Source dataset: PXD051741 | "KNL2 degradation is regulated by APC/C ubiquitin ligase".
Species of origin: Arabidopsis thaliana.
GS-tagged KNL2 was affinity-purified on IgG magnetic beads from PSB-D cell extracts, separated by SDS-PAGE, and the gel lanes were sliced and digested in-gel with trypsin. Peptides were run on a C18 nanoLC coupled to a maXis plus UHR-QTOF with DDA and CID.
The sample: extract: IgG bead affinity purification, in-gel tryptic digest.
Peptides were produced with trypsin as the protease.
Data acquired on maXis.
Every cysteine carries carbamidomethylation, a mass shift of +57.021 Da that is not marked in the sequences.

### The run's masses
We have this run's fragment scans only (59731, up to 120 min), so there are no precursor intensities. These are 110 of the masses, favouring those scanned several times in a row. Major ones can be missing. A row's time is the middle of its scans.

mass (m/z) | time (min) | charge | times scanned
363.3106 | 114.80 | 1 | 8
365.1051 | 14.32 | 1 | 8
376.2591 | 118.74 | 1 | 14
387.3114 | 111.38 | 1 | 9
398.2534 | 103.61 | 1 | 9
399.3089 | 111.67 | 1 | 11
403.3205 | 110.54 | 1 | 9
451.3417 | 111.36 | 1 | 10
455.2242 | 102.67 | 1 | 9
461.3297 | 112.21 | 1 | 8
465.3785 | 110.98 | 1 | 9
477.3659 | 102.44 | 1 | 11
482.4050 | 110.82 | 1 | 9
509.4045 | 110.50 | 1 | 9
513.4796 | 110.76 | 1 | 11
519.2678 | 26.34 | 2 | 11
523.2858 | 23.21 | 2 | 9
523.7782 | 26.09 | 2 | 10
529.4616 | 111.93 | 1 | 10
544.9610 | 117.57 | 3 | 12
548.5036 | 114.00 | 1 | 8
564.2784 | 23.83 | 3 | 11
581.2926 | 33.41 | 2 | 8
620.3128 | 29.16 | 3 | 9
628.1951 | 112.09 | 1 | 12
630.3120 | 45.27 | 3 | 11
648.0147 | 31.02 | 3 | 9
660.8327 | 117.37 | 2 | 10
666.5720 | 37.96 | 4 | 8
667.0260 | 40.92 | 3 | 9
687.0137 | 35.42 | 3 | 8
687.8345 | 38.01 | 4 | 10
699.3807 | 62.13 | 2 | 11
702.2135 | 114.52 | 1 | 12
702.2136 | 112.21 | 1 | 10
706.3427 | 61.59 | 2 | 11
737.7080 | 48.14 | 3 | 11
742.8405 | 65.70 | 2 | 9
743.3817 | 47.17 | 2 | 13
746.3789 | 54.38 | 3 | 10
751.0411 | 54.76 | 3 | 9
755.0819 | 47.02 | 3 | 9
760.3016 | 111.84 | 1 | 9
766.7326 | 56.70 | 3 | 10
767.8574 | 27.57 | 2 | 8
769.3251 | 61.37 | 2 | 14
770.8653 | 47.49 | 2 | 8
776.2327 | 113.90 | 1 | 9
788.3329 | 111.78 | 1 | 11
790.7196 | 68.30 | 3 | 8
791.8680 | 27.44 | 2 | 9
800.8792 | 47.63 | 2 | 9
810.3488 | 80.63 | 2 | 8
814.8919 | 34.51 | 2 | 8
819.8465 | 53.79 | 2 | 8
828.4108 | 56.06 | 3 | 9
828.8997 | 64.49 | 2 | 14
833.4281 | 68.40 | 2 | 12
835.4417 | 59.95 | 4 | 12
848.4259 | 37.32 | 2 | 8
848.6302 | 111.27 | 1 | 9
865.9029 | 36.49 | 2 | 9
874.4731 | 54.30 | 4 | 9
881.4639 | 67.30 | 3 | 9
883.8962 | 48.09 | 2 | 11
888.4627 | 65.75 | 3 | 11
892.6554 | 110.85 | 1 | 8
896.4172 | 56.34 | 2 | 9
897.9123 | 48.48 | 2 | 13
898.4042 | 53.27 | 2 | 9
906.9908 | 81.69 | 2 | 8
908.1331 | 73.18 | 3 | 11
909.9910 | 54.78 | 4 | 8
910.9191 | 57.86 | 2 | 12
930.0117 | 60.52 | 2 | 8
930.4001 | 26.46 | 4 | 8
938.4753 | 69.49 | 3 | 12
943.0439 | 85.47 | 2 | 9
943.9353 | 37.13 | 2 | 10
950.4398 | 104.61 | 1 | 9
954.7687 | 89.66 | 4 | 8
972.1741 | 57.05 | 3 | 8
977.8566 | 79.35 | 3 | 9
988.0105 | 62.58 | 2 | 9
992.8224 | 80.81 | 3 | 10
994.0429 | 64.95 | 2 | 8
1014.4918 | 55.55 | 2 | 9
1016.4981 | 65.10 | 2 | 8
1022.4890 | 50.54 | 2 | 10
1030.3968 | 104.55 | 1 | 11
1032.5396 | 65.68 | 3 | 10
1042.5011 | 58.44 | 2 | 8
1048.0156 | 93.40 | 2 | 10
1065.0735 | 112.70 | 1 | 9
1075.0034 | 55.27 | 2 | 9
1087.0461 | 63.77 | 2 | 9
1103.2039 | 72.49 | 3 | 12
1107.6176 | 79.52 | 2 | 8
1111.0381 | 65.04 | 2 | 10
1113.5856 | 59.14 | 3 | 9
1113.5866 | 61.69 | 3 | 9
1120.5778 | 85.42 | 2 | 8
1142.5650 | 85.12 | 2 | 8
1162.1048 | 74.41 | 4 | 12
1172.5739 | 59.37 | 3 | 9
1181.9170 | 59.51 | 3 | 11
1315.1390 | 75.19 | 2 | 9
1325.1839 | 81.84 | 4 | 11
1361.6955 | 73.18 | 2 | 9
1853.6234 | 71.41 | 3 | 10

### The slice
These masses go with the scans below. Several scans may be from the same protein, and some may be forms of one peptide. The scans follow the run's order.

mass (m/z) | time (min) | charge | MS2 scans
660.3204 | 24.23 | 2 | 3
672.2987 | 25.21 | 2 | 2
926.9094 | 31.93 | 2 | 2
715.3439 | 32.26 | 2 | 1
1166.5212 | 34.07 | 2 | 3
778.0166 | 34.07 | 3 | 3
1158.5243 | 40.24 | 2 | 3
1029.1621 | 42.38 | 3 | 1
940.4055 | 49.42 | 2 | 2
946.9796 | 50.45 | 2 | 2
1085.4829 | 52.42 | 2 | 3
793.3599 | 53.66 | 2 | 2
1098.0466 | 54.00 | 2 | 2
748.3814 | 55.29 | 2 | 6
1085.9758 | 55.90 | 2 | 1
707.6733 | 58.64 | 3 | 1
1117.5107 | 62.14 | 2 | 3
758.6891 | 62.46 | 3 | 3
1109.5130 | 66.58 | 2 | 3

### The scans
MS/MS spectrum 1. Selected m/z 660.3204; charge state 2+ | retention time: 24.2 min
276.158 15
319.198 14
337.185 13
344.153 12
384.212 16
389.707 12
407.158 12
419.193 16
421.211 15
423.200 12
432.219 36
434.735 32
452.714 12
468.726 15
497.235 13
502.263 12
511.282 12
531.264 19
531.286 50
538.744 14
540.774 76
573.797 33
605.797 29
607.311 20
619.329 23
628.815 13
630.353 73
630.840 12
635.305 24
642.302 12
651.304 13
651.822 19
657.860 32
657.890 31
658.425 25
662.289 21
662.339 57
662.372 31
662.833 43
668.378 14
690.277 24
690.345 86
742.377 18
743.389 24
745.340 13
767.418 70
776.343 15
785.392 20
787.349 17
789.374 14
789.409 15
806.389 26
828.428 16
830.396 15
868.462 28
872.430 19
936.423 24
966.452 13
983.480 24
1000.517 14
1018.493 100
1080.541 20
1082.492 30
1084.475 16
Peaks accounted for: y6²⁺ = 384.212; y3 = 432.219; y7²⁺ = 434.735; y4 = 531.286; y9²⁺ = 540.774; y5 = 630.353; prec-H2O²⁺ = 651.304; a6 = 662.289; b6 = 690.277; y6 = 767.418; y7 = 868.462; y8-NH3 = 966.452; y8 = 983.480; y9 = 1080.541
Peptide: [-17.0265]-QQPDTHVVQER
Est. probability: 0.99
Source protein: Protein BLISTER (BLI, Q9LIQ9)

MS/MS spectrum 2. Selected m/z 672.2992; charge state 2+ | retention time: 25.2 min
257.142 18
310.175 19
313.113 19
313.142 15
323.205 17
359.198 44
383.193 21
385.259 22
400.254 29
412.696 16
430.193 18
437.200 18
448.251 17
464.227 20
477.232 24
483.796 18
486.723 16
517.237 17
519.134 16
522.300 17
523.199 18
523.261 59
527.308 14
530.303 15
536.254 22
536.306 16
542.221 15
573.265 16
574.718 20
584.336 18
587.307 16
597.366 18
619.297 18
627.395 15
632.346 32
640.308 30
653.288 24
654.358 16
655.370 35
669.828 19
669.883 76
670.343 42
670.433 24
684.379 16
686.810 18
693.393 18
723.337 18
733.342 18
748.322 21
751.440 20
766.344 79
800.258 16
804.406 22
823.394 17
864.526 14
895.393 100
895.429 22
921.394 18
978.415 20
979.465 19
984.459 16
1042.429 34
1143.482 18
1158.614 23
Peaks accounted for: y4 = 523.261; y6 = 766.344; y7 = 895.393; y8 = 1042.429; y9 = 1143.482
Peptide: SLTM[+15.9949]ENENFSR
Est. probability: 0.99
Source protein: Protein MODIFIED TRANSPORT TO THE VACUOLE 1 (MTV1, Q9C5H4)

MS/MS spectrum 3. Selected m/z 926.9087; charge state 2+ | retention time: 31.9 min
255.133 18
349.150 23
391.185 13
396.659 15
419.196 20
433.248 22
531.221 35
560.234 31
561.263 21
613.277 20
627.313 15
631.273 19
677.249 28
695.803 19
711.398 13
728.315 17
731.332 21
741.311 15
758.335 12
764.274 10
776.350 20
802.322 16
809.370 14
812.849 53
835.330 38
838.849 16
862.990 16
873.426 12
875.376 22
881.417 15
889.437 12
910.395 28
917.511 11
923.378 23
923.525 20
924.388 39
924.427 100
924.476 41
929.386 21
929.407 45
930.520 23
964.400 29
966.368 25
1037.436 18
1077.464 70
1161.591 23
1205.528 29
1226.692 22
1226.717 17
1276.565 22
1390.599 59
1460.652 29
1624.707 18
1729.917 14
Peaks accounted for: int(YAN) = 349.150; y3 = 419.196; int(QLEC) = 531.221; b5-NH3 = 560.234; y5 = 561.263; b6-NH3 = 631.273; y12²⁺ = 695.803; y13²⁺ = 731.332; b7-H2O = 758.335; b7 = 776.350; y14²⁺ = 812.849; y7 = 835.330; b8 = 889.437; y9 = 1077.464; y10 = 1205.528; y11 = 1276.565; y12 = 1390.599; y14 = 1624.707
Peptide: VEYANAQLECNAADER
Est. probability: 0.99
Source protein: Protein BLISTER (BLI, Q9LIQ9)

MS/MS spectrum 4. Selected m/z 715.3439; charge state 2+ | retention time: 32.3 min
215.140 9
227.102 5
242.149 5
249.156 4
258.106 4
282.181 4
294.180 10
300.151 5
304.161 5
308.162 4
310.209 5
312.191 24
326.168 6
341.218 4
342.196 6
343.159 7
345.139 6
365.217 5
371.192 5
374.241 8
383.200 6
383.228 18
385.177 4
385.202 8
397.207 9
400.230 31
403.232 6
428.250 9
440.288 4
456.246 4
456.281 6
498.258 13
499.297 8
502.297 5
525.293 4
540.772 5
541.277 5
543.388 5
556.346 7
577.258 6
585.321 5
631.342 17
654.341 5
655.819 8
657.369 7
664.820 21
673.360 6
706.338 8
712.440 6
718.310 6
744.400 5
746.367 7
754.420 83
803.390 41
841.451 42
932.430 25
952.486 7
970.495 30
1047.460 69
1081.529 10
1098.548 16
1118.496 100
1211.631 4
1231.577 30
Peaks accounted for: int(PIA) = 282.181; b3-H2O = 294.180; y2 = 304.161; b3 = 312.191; b4-H2O = 365.217; b4 = 383.228; int(PIAD) = 397.207; y3 = 403.232; b5 = 498.258; y4 = 502.297; y5 = 631.342; y12-H2O²⁺ = 655.819; y12²⁺ = 664.820; prec-H2O²⁺ = 706.338; y6 = 746.367; y7 = 803.390; y8 = 932.430; y9 = 1047.460; y10 = 1118.496; y11 = 1231.577
Peptide: TPIADEGDEVVER
Est. probability: 0.99
Source protein: Protein BLISTER (BLI, Q9LIQ9)

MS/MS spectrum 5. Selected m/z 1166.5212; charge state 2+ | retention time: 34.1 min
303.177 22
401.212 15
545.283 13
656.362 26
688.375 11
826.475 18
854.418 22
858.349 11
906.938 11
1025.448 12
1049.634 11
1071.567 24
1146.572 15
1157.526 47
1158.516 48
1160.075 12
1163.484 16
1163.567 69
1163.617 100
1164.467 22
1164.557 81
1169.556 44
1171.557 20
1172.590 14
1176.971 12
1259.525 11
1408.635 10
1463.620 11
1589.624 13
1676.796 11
Peaks accounted for: y2 = 303.177; y4 = 545.283; b7 = 656.362; b9-H2O = 854.418; y8 = 1025.448; prec-H2O²⁺ = 1157.526; y10 = 1259.525; b14 = 1408.635; y13 = 1589.624
Peptide: ALAESLASENSSM[+15.9949]TDTYNQQR
Est. probability: 0.90
Source protein: Protein BLISTER (BLI, Q9LIQ9)

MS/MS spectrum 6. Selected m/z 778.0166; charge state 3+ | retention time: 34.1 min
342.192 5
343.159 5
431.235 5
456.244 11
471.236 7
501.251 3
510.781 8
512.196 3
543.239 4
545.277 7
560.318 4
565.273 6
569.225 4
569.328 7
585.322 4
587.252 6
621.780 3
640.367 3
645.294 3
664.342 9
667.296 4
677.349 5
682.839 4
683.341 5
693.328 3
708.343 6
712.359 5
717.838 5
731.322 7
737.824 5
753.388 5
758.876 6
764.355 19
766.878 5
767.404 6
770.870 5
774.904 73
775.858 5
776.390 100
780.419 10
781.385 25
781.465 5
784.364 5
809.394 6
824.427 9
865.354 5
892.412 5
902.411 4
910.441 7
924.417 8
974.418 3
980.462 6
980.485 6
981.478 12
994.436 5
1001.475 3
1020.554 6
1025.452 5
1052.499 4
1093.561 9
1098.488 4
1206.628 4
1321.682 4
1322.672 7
Peaks accounted for: y3 = 431.235; y4 = 545.277; b6 = 585.322; y5 = 708.343; y6 = 809.394; y15-H2O²⁺ = 865.354; y7 = 924.417; y17²⁺ = 974.418; y8 = 1025.452
Peptide: ALAESLASENSSM[+15.9949]TDTYNQQR
Est. probability: 0.90
Source protein: Protein BLISTER (BLI, Q9LIQ9)

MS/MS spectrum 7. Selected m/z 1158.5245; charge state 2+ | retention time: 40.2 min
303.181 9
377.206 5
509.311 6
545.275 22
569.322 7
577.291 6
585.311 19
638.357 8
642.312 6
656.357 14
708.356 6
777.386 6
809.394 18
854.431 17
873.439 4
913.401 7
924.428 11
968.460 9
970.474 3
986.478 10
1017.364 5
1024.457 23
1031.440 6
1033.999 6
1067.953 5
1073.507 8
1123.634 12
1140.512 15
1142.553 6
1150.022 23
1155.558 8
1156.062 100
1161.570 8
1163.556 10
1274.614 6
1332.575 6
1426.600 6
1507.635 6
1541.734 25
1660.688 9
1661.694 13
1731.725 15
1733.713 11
Relative to scan 5, this peptide measures about 15.99 Da lighter. Shared peaks include scan 5's b7, y2 and y4.
Peaks accounted for: y2 = 303.181; y4 = 545.275; b7-H2O = 638.357; b7 = 656.357; y5 = 708.356; y6 = 809.394; b9-H2O = 854.431; y7 = 924.428; b10-H2O = 968.460; b10 = 986.478; b11 = 1073.507; b12-H2O = 1142.553; prec-NH3²⁺ = 1150.022; y12-H2O = 1426.600; b15 = 1507.635; y14 = 1660.688; y14 M+1 = 1661.694; y15 = 1731.725
Peptide: ALAESLASENSSMTDTYNQQR
Est. probability: 0.90
Source protein: Protein BLISTER (BLI, Q9LIQ9)

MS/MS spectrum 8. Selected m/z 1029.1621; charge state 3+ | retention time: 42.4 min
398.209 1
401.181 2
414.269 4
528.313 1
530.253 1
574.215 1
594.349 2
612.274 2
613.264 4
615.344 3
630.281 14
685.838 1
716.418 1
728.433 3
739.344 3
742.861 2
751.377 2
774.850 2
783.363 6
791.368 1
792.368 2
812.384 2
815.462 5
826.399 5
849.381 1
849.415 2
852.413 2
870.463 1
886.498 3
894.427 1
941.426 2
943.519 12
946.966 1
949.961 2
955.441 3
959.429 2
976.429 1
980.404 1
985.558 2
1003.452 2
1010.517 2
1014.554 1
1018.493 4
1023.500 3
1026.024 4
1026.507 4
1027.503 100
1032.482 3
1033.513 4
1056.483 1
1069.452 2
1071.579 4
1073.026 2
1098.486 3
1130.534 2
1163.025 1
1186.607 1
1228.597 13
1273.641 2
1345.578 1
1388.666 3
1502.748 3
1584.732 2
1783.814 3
Peaks accounted for: b4 = 401.181; y4 = 414.269; y5 = 528.313; b6-H2O = 612.274; b6-NH3 = 613.264; y6 = 615.344; b6 = 630.281; y15-H2O²⁺ = 685.838; y7 = 728.433; y16-NH3²⁺ = 742.861; y16²⁺ = 751.377; y8 = 815.462; b8 = 826.399; y9 = 886.498; b9 = 941.426; y10 = 943.519; y11 = 1014.554; y12 = 1071.579; y22²⁺ = 1073.026; y23²⁺ = 1130.534; y13 = 1186.607; y25²⁺ = 1228.597; y14 = 1273.641; y15 = 1388.666; b15 = 1584.732
Peptide: ASQNTQPVDNSQQSVIDSDGAGASISNGPLK
Est. probability: 0.99
Source protein: Protein BLISTER (BLI, Q9LIQ9)

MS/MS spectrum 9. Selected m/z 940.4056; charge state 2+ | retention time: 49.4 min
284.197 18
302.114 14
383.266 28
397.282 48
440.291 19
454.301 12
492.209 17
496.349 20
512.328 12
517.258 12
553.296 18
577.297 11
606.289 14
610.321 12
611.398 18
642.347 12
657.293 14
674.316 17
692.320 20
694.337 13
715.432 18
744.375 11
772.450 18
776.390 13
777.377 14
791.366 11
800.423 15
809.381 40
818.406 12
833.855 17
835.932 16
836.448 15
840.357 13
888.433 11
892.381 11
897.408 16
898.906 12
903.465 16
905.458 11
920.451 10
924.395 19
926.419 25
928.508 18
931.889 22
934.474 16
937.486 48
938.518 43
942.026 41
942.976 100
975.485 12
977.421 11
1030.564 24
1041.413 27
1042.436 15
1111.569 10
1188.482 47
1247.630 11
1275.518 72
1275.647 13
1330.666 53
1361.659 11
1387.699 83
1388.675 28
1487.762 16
Peaks accounted for: b4 = 492.209; b6-H2O = 674.316; b6 = 692.320; b8 = 926.419; prec-NH3²⁺ = 931.889; y10-CH4SO = 977.421; y10 = 1041.413; y11 = 1188.482; y12 = 1275.518
Peptide: DVYNLSFSNTAM[+15.9949]DDGSK
Est. probability: 0.90
Source protein: Protein BLISTER (BLI, Q9LIQ9)

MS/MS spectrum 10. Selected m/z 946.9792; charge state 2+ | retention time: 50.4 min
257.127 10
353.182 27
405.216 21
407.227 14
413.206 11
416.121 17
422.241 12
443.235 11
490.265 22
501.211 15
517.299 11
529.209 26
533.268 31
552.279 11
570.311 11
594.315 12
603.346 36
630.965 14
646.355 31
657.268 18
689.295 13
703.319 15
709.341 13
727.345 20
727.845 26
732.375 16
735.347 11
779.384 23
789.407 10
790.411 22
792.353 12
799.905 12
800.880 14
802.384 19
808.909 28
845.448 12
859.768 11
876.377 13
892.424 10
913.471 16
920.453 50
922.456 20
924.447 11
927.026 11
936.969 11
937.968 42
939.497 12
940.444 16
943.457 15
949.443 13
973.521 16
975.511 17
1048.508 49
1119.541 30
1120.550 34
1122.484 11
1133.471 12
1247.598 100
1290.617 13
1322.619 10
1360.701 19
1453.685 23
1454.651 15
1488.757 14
Peaks accounted for: int(QQ) = 257.127; b3 = 405.216; y4 = 490.265; b4 = 533.268; y5 = 603.346; b5 = 646.355; y6 = 732.375; y7 = 789.407; y14-H2O²⁺ = 799.905; y14²⁺ = 808.909; b7 = 845.448; y8 = 920.453; prec-H2O²⁺ = 937.968; b8 = 973.521; y9 = 1048.508; y10 = 1119.541; y10 M+1 = 1120.550; y11 = 1247.598; b11 = 1290.617; y12 = 1360.701; y13 = 1488.757
Peptide: LYQQIQAQMGELESVR
Est. probability: 0.99
Source protein: Protein BLISTER (BLI, Q9LIQ9)

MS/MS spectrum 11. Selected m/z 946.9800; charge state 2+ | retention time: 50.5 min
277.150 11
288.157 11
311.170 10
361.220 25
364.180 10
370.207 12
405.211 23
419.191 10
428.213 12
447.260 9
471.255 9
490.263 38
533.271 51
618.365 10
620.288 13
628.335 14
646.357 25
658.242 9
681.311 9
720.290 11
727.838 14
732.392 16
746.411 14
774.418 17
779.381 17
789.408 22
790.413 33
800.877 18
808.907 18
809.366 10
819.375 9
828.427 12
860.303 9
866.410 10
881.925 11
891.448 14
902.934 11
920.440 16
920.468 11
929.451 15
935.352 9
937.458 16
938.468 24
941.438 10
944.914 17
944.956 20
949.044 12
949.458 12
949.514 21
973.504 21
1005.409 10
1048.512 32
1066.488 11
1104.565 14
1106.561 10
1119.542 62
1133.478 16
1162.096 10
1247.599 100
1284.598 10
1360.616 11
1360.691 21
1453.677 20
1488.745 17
The same precursor as scan 10 and at about the same time. Shared peaks include scan 10's y7, y8, y9, y10, y11, y12, y13 and y14²⁺.
Peaks accounted for: b2 = 277.150; y3 = 361.220; int(QQI) = 370.207; b3 = 405.211; y4 = 490.263; b4 = 533.271; a5 = 618.365; b5-H2O = 628.335; b5 = 646.357; y6 = 732.392; b6 = 774.418; y7 = 789.408; y14²⁺ = 808.907; b7-NH3 = 828.427; y15-NH3²⁺ = 881.925; y8 = 920.440; prec-NH3²⁺ = 938.468; b8 = 973.504; y9 = 1048.512; b9 = 1104.565; y10 = 1119.542; y11 = 1247.599; y12 = 1360.691; y13 = 1488.745
Peptide: LYQQIQAQMGELESVR
Est. probability: 0.99
Source protein: Protein BLISTER (BLI, Q9LIQ9)

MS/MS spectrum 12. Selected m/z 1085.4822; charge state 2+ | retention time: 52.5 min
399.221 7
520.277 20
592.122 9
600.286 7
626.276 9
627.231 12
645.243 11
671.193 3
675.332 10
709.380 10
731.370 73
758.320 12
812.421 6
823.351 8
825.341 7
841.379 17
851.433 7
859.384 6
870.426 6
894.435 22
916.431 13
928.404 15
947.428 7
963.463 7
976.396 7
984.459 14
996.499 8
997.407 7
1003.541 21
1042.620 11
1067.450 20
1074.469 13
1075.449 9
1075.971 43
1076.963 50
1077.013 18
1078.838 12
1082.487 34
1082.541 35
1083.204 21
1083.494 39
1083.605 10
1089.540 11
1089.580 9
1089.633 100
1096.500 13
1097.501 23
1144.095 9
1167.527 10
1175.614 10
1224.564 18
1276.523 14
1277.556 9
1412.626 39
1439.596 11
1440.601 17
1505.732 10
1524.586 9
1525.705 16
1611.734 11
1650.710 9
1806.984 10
Peaks accounted for: y4 = 520.277; b7-H2O = 627.231; b7 = 645.243; y6 = 731.370; b8 = 758.320; b9-H2O = 841.379; b9 = 859.384; y7 = 894.435; b10-H2O = 928.404; y19²⁺ = 984.459; b12 = 1074.469; prec-NH3²⁺ = 1076.963; y9 = 1096.500; y10 = 1167.527; y11 = 1224.564; b14 = 1276.523; y13 = 1412.626; b15 = 1439.596; b15 M+1 = 1440.601; y14 = 1525.705; b17 = 1650.710
Peptide: DSNGPSSLTSGASDYPNPFEK
Est. probability: 0.99
Source protein: Protein BLISTER (BLI, Q9LIQ9)

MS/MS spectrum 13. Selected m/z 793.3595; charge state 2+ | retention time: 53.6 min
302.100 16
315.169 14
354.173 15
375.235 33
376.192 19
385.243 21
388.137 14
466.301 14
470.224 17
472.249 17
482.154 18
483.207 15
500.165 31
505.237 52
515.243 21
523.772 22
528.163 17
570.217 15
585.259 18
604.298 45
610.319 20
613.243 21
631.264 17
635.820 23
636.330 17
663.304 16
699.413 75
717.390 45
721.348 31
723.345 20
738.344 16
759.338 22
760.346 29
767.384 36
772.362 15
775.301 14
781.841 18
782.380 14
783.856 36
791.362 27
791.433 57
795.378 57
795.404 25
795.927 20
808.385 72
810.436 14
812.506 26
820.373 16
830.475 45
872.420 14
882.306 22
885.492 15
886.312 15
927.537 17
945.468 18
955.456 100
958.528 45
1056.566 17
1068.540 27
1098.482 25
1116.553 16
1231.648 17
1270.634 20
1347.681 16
Peaks accounted for: int(ADD) = 302.100; y3-H2O = 315.169; b5-H2O = 500.165; b6-H2O = 613.243; b6 = 631.264; y7 = 721.348; y8-NH3 = 791.362; y8 = 808.385; y9 = 955.456; y10 = 1068.540
Peptide: ESADDLFSGMTVGEK
Est. probability: 0.90
Source protein: Protein MODIFIED TRANSPORT TO THE VACUOLE 1 (MTV1, Q9C5H4)

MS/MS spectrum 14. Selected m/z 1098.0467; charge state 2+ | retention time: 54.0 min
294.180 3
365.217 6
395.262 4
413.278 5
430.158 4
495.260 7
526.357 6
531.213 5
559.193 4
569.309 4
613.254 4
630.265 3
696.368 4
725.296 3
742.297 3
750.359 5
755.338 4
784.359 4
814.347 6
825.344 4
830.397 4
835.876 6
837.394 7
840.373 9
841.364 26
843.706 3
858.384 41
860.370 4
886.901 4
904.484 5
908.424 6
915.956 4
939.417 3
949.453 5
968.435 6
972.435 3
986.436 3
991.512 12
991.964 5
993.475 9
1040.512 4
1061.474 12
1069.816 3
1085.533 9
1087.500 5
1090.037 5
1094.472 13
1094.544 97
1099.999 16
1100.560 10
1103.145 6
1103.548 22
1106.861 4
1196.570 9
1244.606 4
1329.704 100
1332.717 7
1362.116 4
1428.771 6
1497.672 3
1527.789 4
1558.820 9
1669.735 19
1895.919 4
Peaks accounted for: b4-H2O = 395.262; b4 = 413.278; b5 = 526.357; y7 = 750.359; y8 = 837.394; y9 = 968.435; y20²⁺ = 991.964; b11-NH3 = 1040.512; y15 = 1497.672; y17 = 1669.735; y19 = 1895.919
Peptide: VLSLLN[+0.9840]GGQSSGLMSSSDNTVK
Est. probability: 0.85
Source protein: Protein MODIFIED TRANSPORT TO THE VACUOLE 1 (MTV1, Q9C5H4)

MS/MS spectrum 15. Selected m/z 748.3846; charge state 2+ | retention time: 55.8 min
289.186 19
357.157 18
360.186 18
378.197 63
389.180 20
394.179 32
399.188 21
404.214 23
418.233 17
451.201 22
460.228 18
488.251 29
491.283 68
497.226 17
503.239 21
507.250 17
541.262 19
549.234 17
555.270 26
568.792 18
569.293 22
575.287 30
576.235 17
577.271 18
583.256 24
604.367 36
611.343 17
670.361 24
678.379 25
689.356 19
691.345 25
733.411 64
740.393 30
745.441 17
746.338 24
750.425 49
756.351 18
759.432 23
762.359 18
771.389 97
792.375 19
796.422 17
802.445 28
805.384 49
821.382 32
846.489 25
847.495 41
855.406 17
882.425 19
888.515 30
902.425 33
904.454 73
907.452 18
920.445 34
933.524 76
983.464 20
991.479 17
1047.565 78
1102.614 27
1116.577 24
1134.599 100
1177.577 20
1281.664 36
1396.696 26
Peaks accounted for: y4-H2O = 360.186; y4 = 378.197; y5 = 491.283; y6 = 604.367; y7 = 733.411; b7-NH3 = 746.338; y8 = 846.489; y9 = 933.524; y10 = 1047.565; y11-H2O = 1116.577; y11 = 1134.599; y12 = 1281.664; y13 = 1396.696
Peptide: VDFSNSLELIGSSK
Est. probability: 0.99
Source protein: Protein BLISTER (BLI, Q9LIQ9)

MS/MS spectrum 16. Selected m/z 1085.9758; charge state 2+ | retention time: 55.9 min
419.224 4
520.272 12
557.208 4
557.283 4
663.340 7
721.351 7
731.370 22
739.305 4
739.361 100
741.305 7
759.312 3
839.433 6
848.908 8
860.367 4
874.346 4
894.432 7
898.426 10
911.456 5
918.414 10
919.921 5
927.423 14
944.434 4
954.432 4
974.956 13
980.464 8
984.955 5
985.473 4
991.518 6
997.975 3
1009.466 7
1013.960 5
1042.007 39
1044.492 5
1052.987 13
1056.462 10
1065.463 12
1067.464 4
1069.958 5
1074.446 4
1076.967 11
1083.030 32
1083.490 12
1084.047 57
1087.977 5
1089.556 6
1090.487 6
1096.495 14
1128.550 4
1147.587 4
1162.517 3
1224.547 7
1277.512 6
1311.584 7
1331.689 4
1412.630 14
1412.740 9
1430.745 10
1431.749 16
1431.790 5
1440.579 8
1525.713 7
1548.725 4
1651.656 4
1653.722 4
Against scan 12, the neutral mass is about 0.99 Da heavier. The peaks in common include that scan's y4, y6, y7, y9, y11, y13 and y14. Moved by the same mass, divided by the ion's charge: that scan's b8 to 759.312, b9 to 860.367, b14 to 1277.512, b15 to 1440.579, y19²⁺ to 984.955.
Peaks accounted for: y4 = 520.272; y6 = 731.370; b8-H2O = 741.305; b8 = 759.312; b9 = 860.367; y7 = 894.432; y18-H2O²⁺ = 918.414; y18²⁺ = 927.423; y19²⁺ = 984.955; y8 = 1009.466; prec-H2O²⁺ = 1076.967; y9 = 1096.495; y11 = 1224.547; b14 = 1277.512; y12 = 1311.584; y13 = 1412.630; b15 = 1440.579; y14 = 1525.713; b17 = 1651.656
Peptide: DSN[+0.9840]GPSSLTSGASDYPNPFEK
Est. probability: 0.95
Source protein: Protein BLISTER (BLI, Q9LIQ9)

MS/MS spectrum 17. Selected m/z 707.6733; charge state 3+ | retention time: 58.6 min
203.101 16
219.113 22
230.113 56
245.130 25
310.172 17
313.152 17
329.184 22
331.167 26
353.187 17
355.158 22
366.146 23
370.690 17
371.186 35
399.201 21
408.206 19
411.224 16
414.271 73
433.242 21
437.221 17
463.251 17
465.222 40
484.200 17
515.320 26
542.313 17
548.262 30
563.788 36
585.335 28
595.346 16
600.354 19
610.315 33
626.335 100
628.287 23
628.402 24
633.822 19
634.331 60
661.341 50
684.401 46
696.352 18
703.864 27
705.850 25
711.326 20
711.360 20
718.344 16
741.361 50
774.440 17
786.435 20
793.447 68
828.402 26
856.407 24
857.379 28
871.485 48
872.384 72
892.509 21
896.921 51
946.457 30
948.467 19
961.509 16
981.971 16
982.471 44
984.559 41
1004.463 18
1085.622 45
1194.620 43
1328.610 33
Peaks accounted for: b3 = 230.113; b4 = 329.184; y7²⁺ = 371.186; b10-NH3²⁺ = 437.221; y5 = 463.251; y6 = 610.315; y7 = 741.361; y17²⁺ = 896.921; y18²⁺ = 946.457; y19²⁺ = 981.971; y12 = 1328.610
Peptide: SAAVGGNHVPDLFDMFGSTAK
Est. probability: 0.90
Source protein: Protein MODIFIED TRANSPORT TO THE VACUOLE 1 (MTV1, Q9C5H4)

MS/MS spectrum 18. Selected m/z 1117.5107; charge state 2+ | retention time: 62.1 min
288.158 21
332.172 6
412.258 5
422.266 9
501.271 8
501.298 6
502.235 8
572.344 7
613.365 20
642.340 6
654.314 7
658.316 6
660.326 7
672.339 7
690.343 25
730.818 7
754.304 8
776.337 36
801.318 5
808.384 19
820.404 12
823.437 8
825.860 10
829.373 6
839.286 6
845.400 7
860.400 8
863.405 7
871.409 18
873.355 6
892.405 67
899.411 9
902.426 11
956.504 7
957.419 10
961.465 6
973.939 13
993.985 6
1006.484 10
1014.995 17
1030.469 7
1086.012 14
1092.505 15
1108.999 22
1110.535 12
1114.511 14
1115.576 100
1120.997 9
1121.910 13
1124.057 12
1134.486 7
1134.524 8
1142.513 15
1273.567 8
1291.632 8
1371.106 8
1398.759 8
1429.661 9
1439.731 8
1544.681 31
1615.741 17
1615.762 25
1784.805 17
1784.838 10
Peaks accounted for: b3 = 288.158; b7-H2O = 672.339; b7 = 690.343; y17²⁺ = 892.405; b10 = 961.465; y18²⁺ = 973.939; y19²⁺ = 1030.469; b11 = 1092.505; prec-NH3²⁺ = 1108.999; y10 = 1142.513; y11 = 1273.567; y13 = 1429.661; y14 = 1544.681; y15 = 1615.741
Peptide: SSLYPAAN[+0.9840]GVMPGFTDFSM[+15.9949]PK
Est. probability: 0.85
Source protein: Protein BLISTER (BLI, Q9LIQ9)

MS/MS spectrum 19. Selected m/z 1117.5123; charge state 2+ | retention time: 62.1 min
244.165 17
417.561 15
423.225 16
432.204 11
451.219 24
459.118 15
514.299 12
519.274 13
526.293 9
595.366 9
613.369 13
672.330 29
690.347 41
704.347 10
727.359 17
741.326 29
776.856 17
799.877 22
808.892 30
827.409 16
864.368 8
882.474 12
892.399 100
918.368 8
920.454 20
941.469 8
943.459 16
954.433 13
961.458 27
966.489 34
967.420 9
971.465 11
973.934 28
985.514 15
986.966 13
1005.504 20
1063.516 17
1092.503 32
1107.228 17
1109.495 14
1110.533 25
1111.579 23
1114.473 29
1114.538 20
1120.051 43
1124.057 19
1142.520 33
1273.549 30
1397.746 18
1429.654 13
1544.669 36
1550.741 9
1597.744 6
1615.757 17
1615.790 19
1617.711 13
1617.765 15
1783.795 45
The same precursor as scan 18 and at about the same time. Recurring here: that scan's b10, b11, y10, y11, y13, y14, y17²⁺ and y18²⁺.
Peaks accounted for: y2 = 244.165; a4 = 423.225; b4 = 451.219; b7-H2O = 672.330; b7 = 690.347; y17²⁺ = 892.399; b10-H2O = 943.459; b10 = 961.458; y18²⁺ = 973.934; b11 = 1092.503; y10 = 1142.520; y11 = 1273.549; y13 = 1429.654; y14 = 1544.669; y17 = 1783.795
Peptide: SSLYPAAN[+0.9840]GVMPGFTDFSM[+15.9949]PK
Est. probability: 0.80
Source protein: Protein BLISTER (BLI, Q9LIQ9), if the peptide is right

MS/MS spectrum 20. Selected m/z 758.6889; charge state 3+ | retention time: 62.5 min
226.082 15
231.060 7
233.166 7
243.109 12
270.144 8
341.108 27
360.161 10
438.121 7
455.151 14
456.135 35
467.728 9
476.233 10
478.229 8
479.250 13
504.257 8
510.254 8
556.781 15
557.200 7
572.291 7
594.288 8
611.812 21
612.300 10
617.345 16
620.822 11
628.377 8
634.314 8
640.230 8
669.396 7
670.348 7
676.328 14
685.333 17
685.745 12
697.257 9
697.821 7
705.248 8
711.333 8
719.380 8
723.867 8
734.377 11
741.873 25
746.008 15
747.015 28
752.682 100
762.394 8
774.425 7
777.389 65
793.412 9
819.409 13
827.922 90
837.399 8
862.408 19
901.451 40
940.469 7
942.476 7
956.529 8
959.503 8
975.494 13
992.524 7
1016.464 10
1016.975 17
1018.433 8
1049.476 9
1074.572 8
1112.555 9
Peaks accounted for: b2-NH3 = 226.082; int(DD) = 231.060; b2 = 243.109; b3-NH3 = 341.108; b4-H2O = 455.151; b4-NH3 = 456.135; y8-H2O²⁺ = 479.250; y9²⁺ = 556.781; y10-H2O²⁺ = 611.812; y10-NH3²⁺ = 612.300; y11-H2O²⁺ = 676.328; y11²⁺ = 685.333; b12-H2O²⁺ = 697.821; y12²⁺ = 741.873; prec-H2O³⁺ = 752.682; y13²⁺ = 777.389; y14-NH3²⁺ = 819.409; y14²⁺ = 827.922; y7 = 862.408; y15²⁺ = 901.451; y8 = 975.494; y17²⁺ = 1016.464; y9 = 1112.555
Peptide: QNDDFTALEQHIEDLTQEK
Est. probability: 0.99
Source protein: Protein BLISTER (BLI, Q9LIQ9)

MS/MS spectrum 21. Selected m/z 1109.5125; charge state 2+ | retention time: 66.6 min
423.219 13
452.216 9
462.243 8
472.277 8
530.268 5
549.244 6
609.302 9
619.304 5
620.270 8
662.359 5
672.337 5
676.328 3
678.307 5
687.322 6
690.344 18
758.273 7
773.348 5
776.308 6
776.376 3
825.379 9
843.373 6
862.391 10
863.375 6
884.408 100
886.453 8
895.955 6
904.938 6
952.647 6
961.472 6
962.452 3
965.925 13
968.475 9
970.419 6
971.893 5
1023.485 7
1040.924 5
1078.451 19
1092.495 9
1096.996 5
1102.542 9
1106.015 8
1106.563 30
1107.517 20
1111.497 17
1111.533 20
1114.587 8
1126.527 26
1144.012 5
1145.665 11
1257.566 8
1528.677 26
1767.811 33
Compared with scan 18, this peptide measures about 16.00 Da lighter. Shared peaks include that scan's b7, b10 and b11. Moved by the same mass, divided by the ion's charge: scan 18's y10 to 1126.527, y11 to 1257.566, y14 to 1528.677, y17²⁺ to 884.408, y18²⁺ to 965.925.
Peaks accounted for: y4 = 462.243; b5-H2O = 530.268; y5 = 609.302; b6 = 619.304; y11-H2O²⁺ = 620.270; b7-H2O = 672.337; b7 = 690.344; y7 = 825.379; b9 = 862.391; y17²⁺ = 884.408; b10 = 961.472; y18²⁺ = 965.925; b11 = 1092.495; y10 = 1126.527; y11 = 1257.566; y14 = 1528.677; y17 = 1767.811
Peptide: SSLYPAAN[+0.9840]GVMPGFTDFSMPK
Est. probability: 0.95
Source protein: Protein BLISTER (BLI, Q9LIQ9)

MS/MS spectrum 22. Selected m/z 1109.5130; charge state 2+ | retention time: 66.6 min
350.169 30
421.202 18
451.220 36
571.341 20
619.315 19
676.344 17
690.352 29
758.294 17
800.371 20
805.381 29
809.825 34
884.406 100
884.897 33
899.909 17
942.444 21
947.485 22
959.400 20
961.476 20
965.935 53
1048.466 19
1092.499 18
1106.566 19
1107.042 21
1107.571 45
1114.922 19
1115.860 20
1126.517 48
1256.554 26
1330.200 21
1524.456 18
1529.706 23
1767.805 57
Same precursor as scan 21 and at about the same time. The peaks in common include that scan's b6, b7, b10, b11, y10, y17, y17²⁺ and y18²⁺.
Peaks accounted for: b4 = 451.220; b6 = 619.315; b7 = 690.352; y15²⁺ = 800.371; b8 = 805.381; y17²⁺ = 884.406; b10 = 961.476; y18²⁺ = 965.935; b11 = 1092.499; y10 = 1126.517; y17 = 1767.805
Peptide: SSLYPAAN[+0.9840]GVMPGFTDFSMPK
Est. probability: 0.90
Source protein: Protein BLISTER (BLI, Q9LIQ9)

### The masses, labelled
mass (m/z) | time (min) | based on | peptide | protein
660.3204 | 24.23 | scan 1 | [-17.0265]-QQPDTHVVQER | BLI
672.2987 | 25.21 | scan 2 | SLTM[+15.9949]ENENFSR | MTV1
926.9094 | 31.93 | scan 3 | VEYANAQLECNAADER | BLI
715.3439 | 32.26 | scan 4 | TPIADEGDEVVER | BLI
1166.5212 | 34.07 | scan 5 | ALAESLASENSSM[+15.9949]TDTYNQQR | BLI
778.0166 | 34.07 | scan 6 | ALAESLASENSSM[+15.9949]TDTYNQQR | BLI
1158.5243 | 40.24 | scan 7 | ALAESLASENSSMTDTYNQQR | BLI
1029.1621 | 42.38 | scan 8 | ASQNTQPVDNSQQSVIDSDGAGASISNGPLK | BLI
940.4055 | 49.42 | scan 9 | DVYNLSFSNTAM[+15.9949]DDGSK | BLI
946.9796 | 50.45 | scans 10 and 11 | LYQQIQAQMGELESVR | BLI
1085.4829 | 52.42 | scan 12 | DSNGPSSLTSGASDYPNPFEK | BLI
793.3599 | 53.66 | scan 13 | ESADDLFSGMTVGEK | MTV1
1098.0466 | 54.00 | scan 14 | VLSLLN[+0.9840]GGQSSGLMSSSDNTVK | MTV1
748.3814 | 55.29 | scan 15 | VDFSNSLELIGSSK | BLI
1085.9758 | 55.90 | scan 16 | DSN[+0.9840]GPSSLTSGASDYPNPFEK | BLI
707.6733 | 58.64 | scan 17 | SAAVGGNHVPDLFDMFGSTAK | MTV1
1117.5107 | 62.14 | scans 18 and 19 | SSLYPAAN[+0.9840]GVMPGFTDFSM[+15.9949]PK | BLI
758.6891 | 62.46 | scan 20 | QNDDFTALEQHIEDLTQEK | BLI
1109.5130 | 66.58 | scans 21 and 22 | SSLYPAAN[+0.9840]GVMPGFTDFSMPK | BLI

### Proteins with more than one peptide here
- Scans 1, 3, 4, 5, 6, 7, 8, 9, 10, 11, 12, 15, 16, 18, 20, 21 and 22: 11 peptides of Protein BLISTER (BLI, Q9LIQ9). These scans cover residues 35-65, 79-95, 110-123, 311-331, 334-373, 385-405, 418-449 and 669-692 of its 714 residues. Scan 19 may belong here too.
- Scans 2, 13, 14 and 17: 4 peptides of Protein MODIFIED TRANSPORT TO THE VACUOLE 1 (MTV1, Q9C5H4). These scans cover residues 209-219, 368-389 and 465-500 of its 690 residues.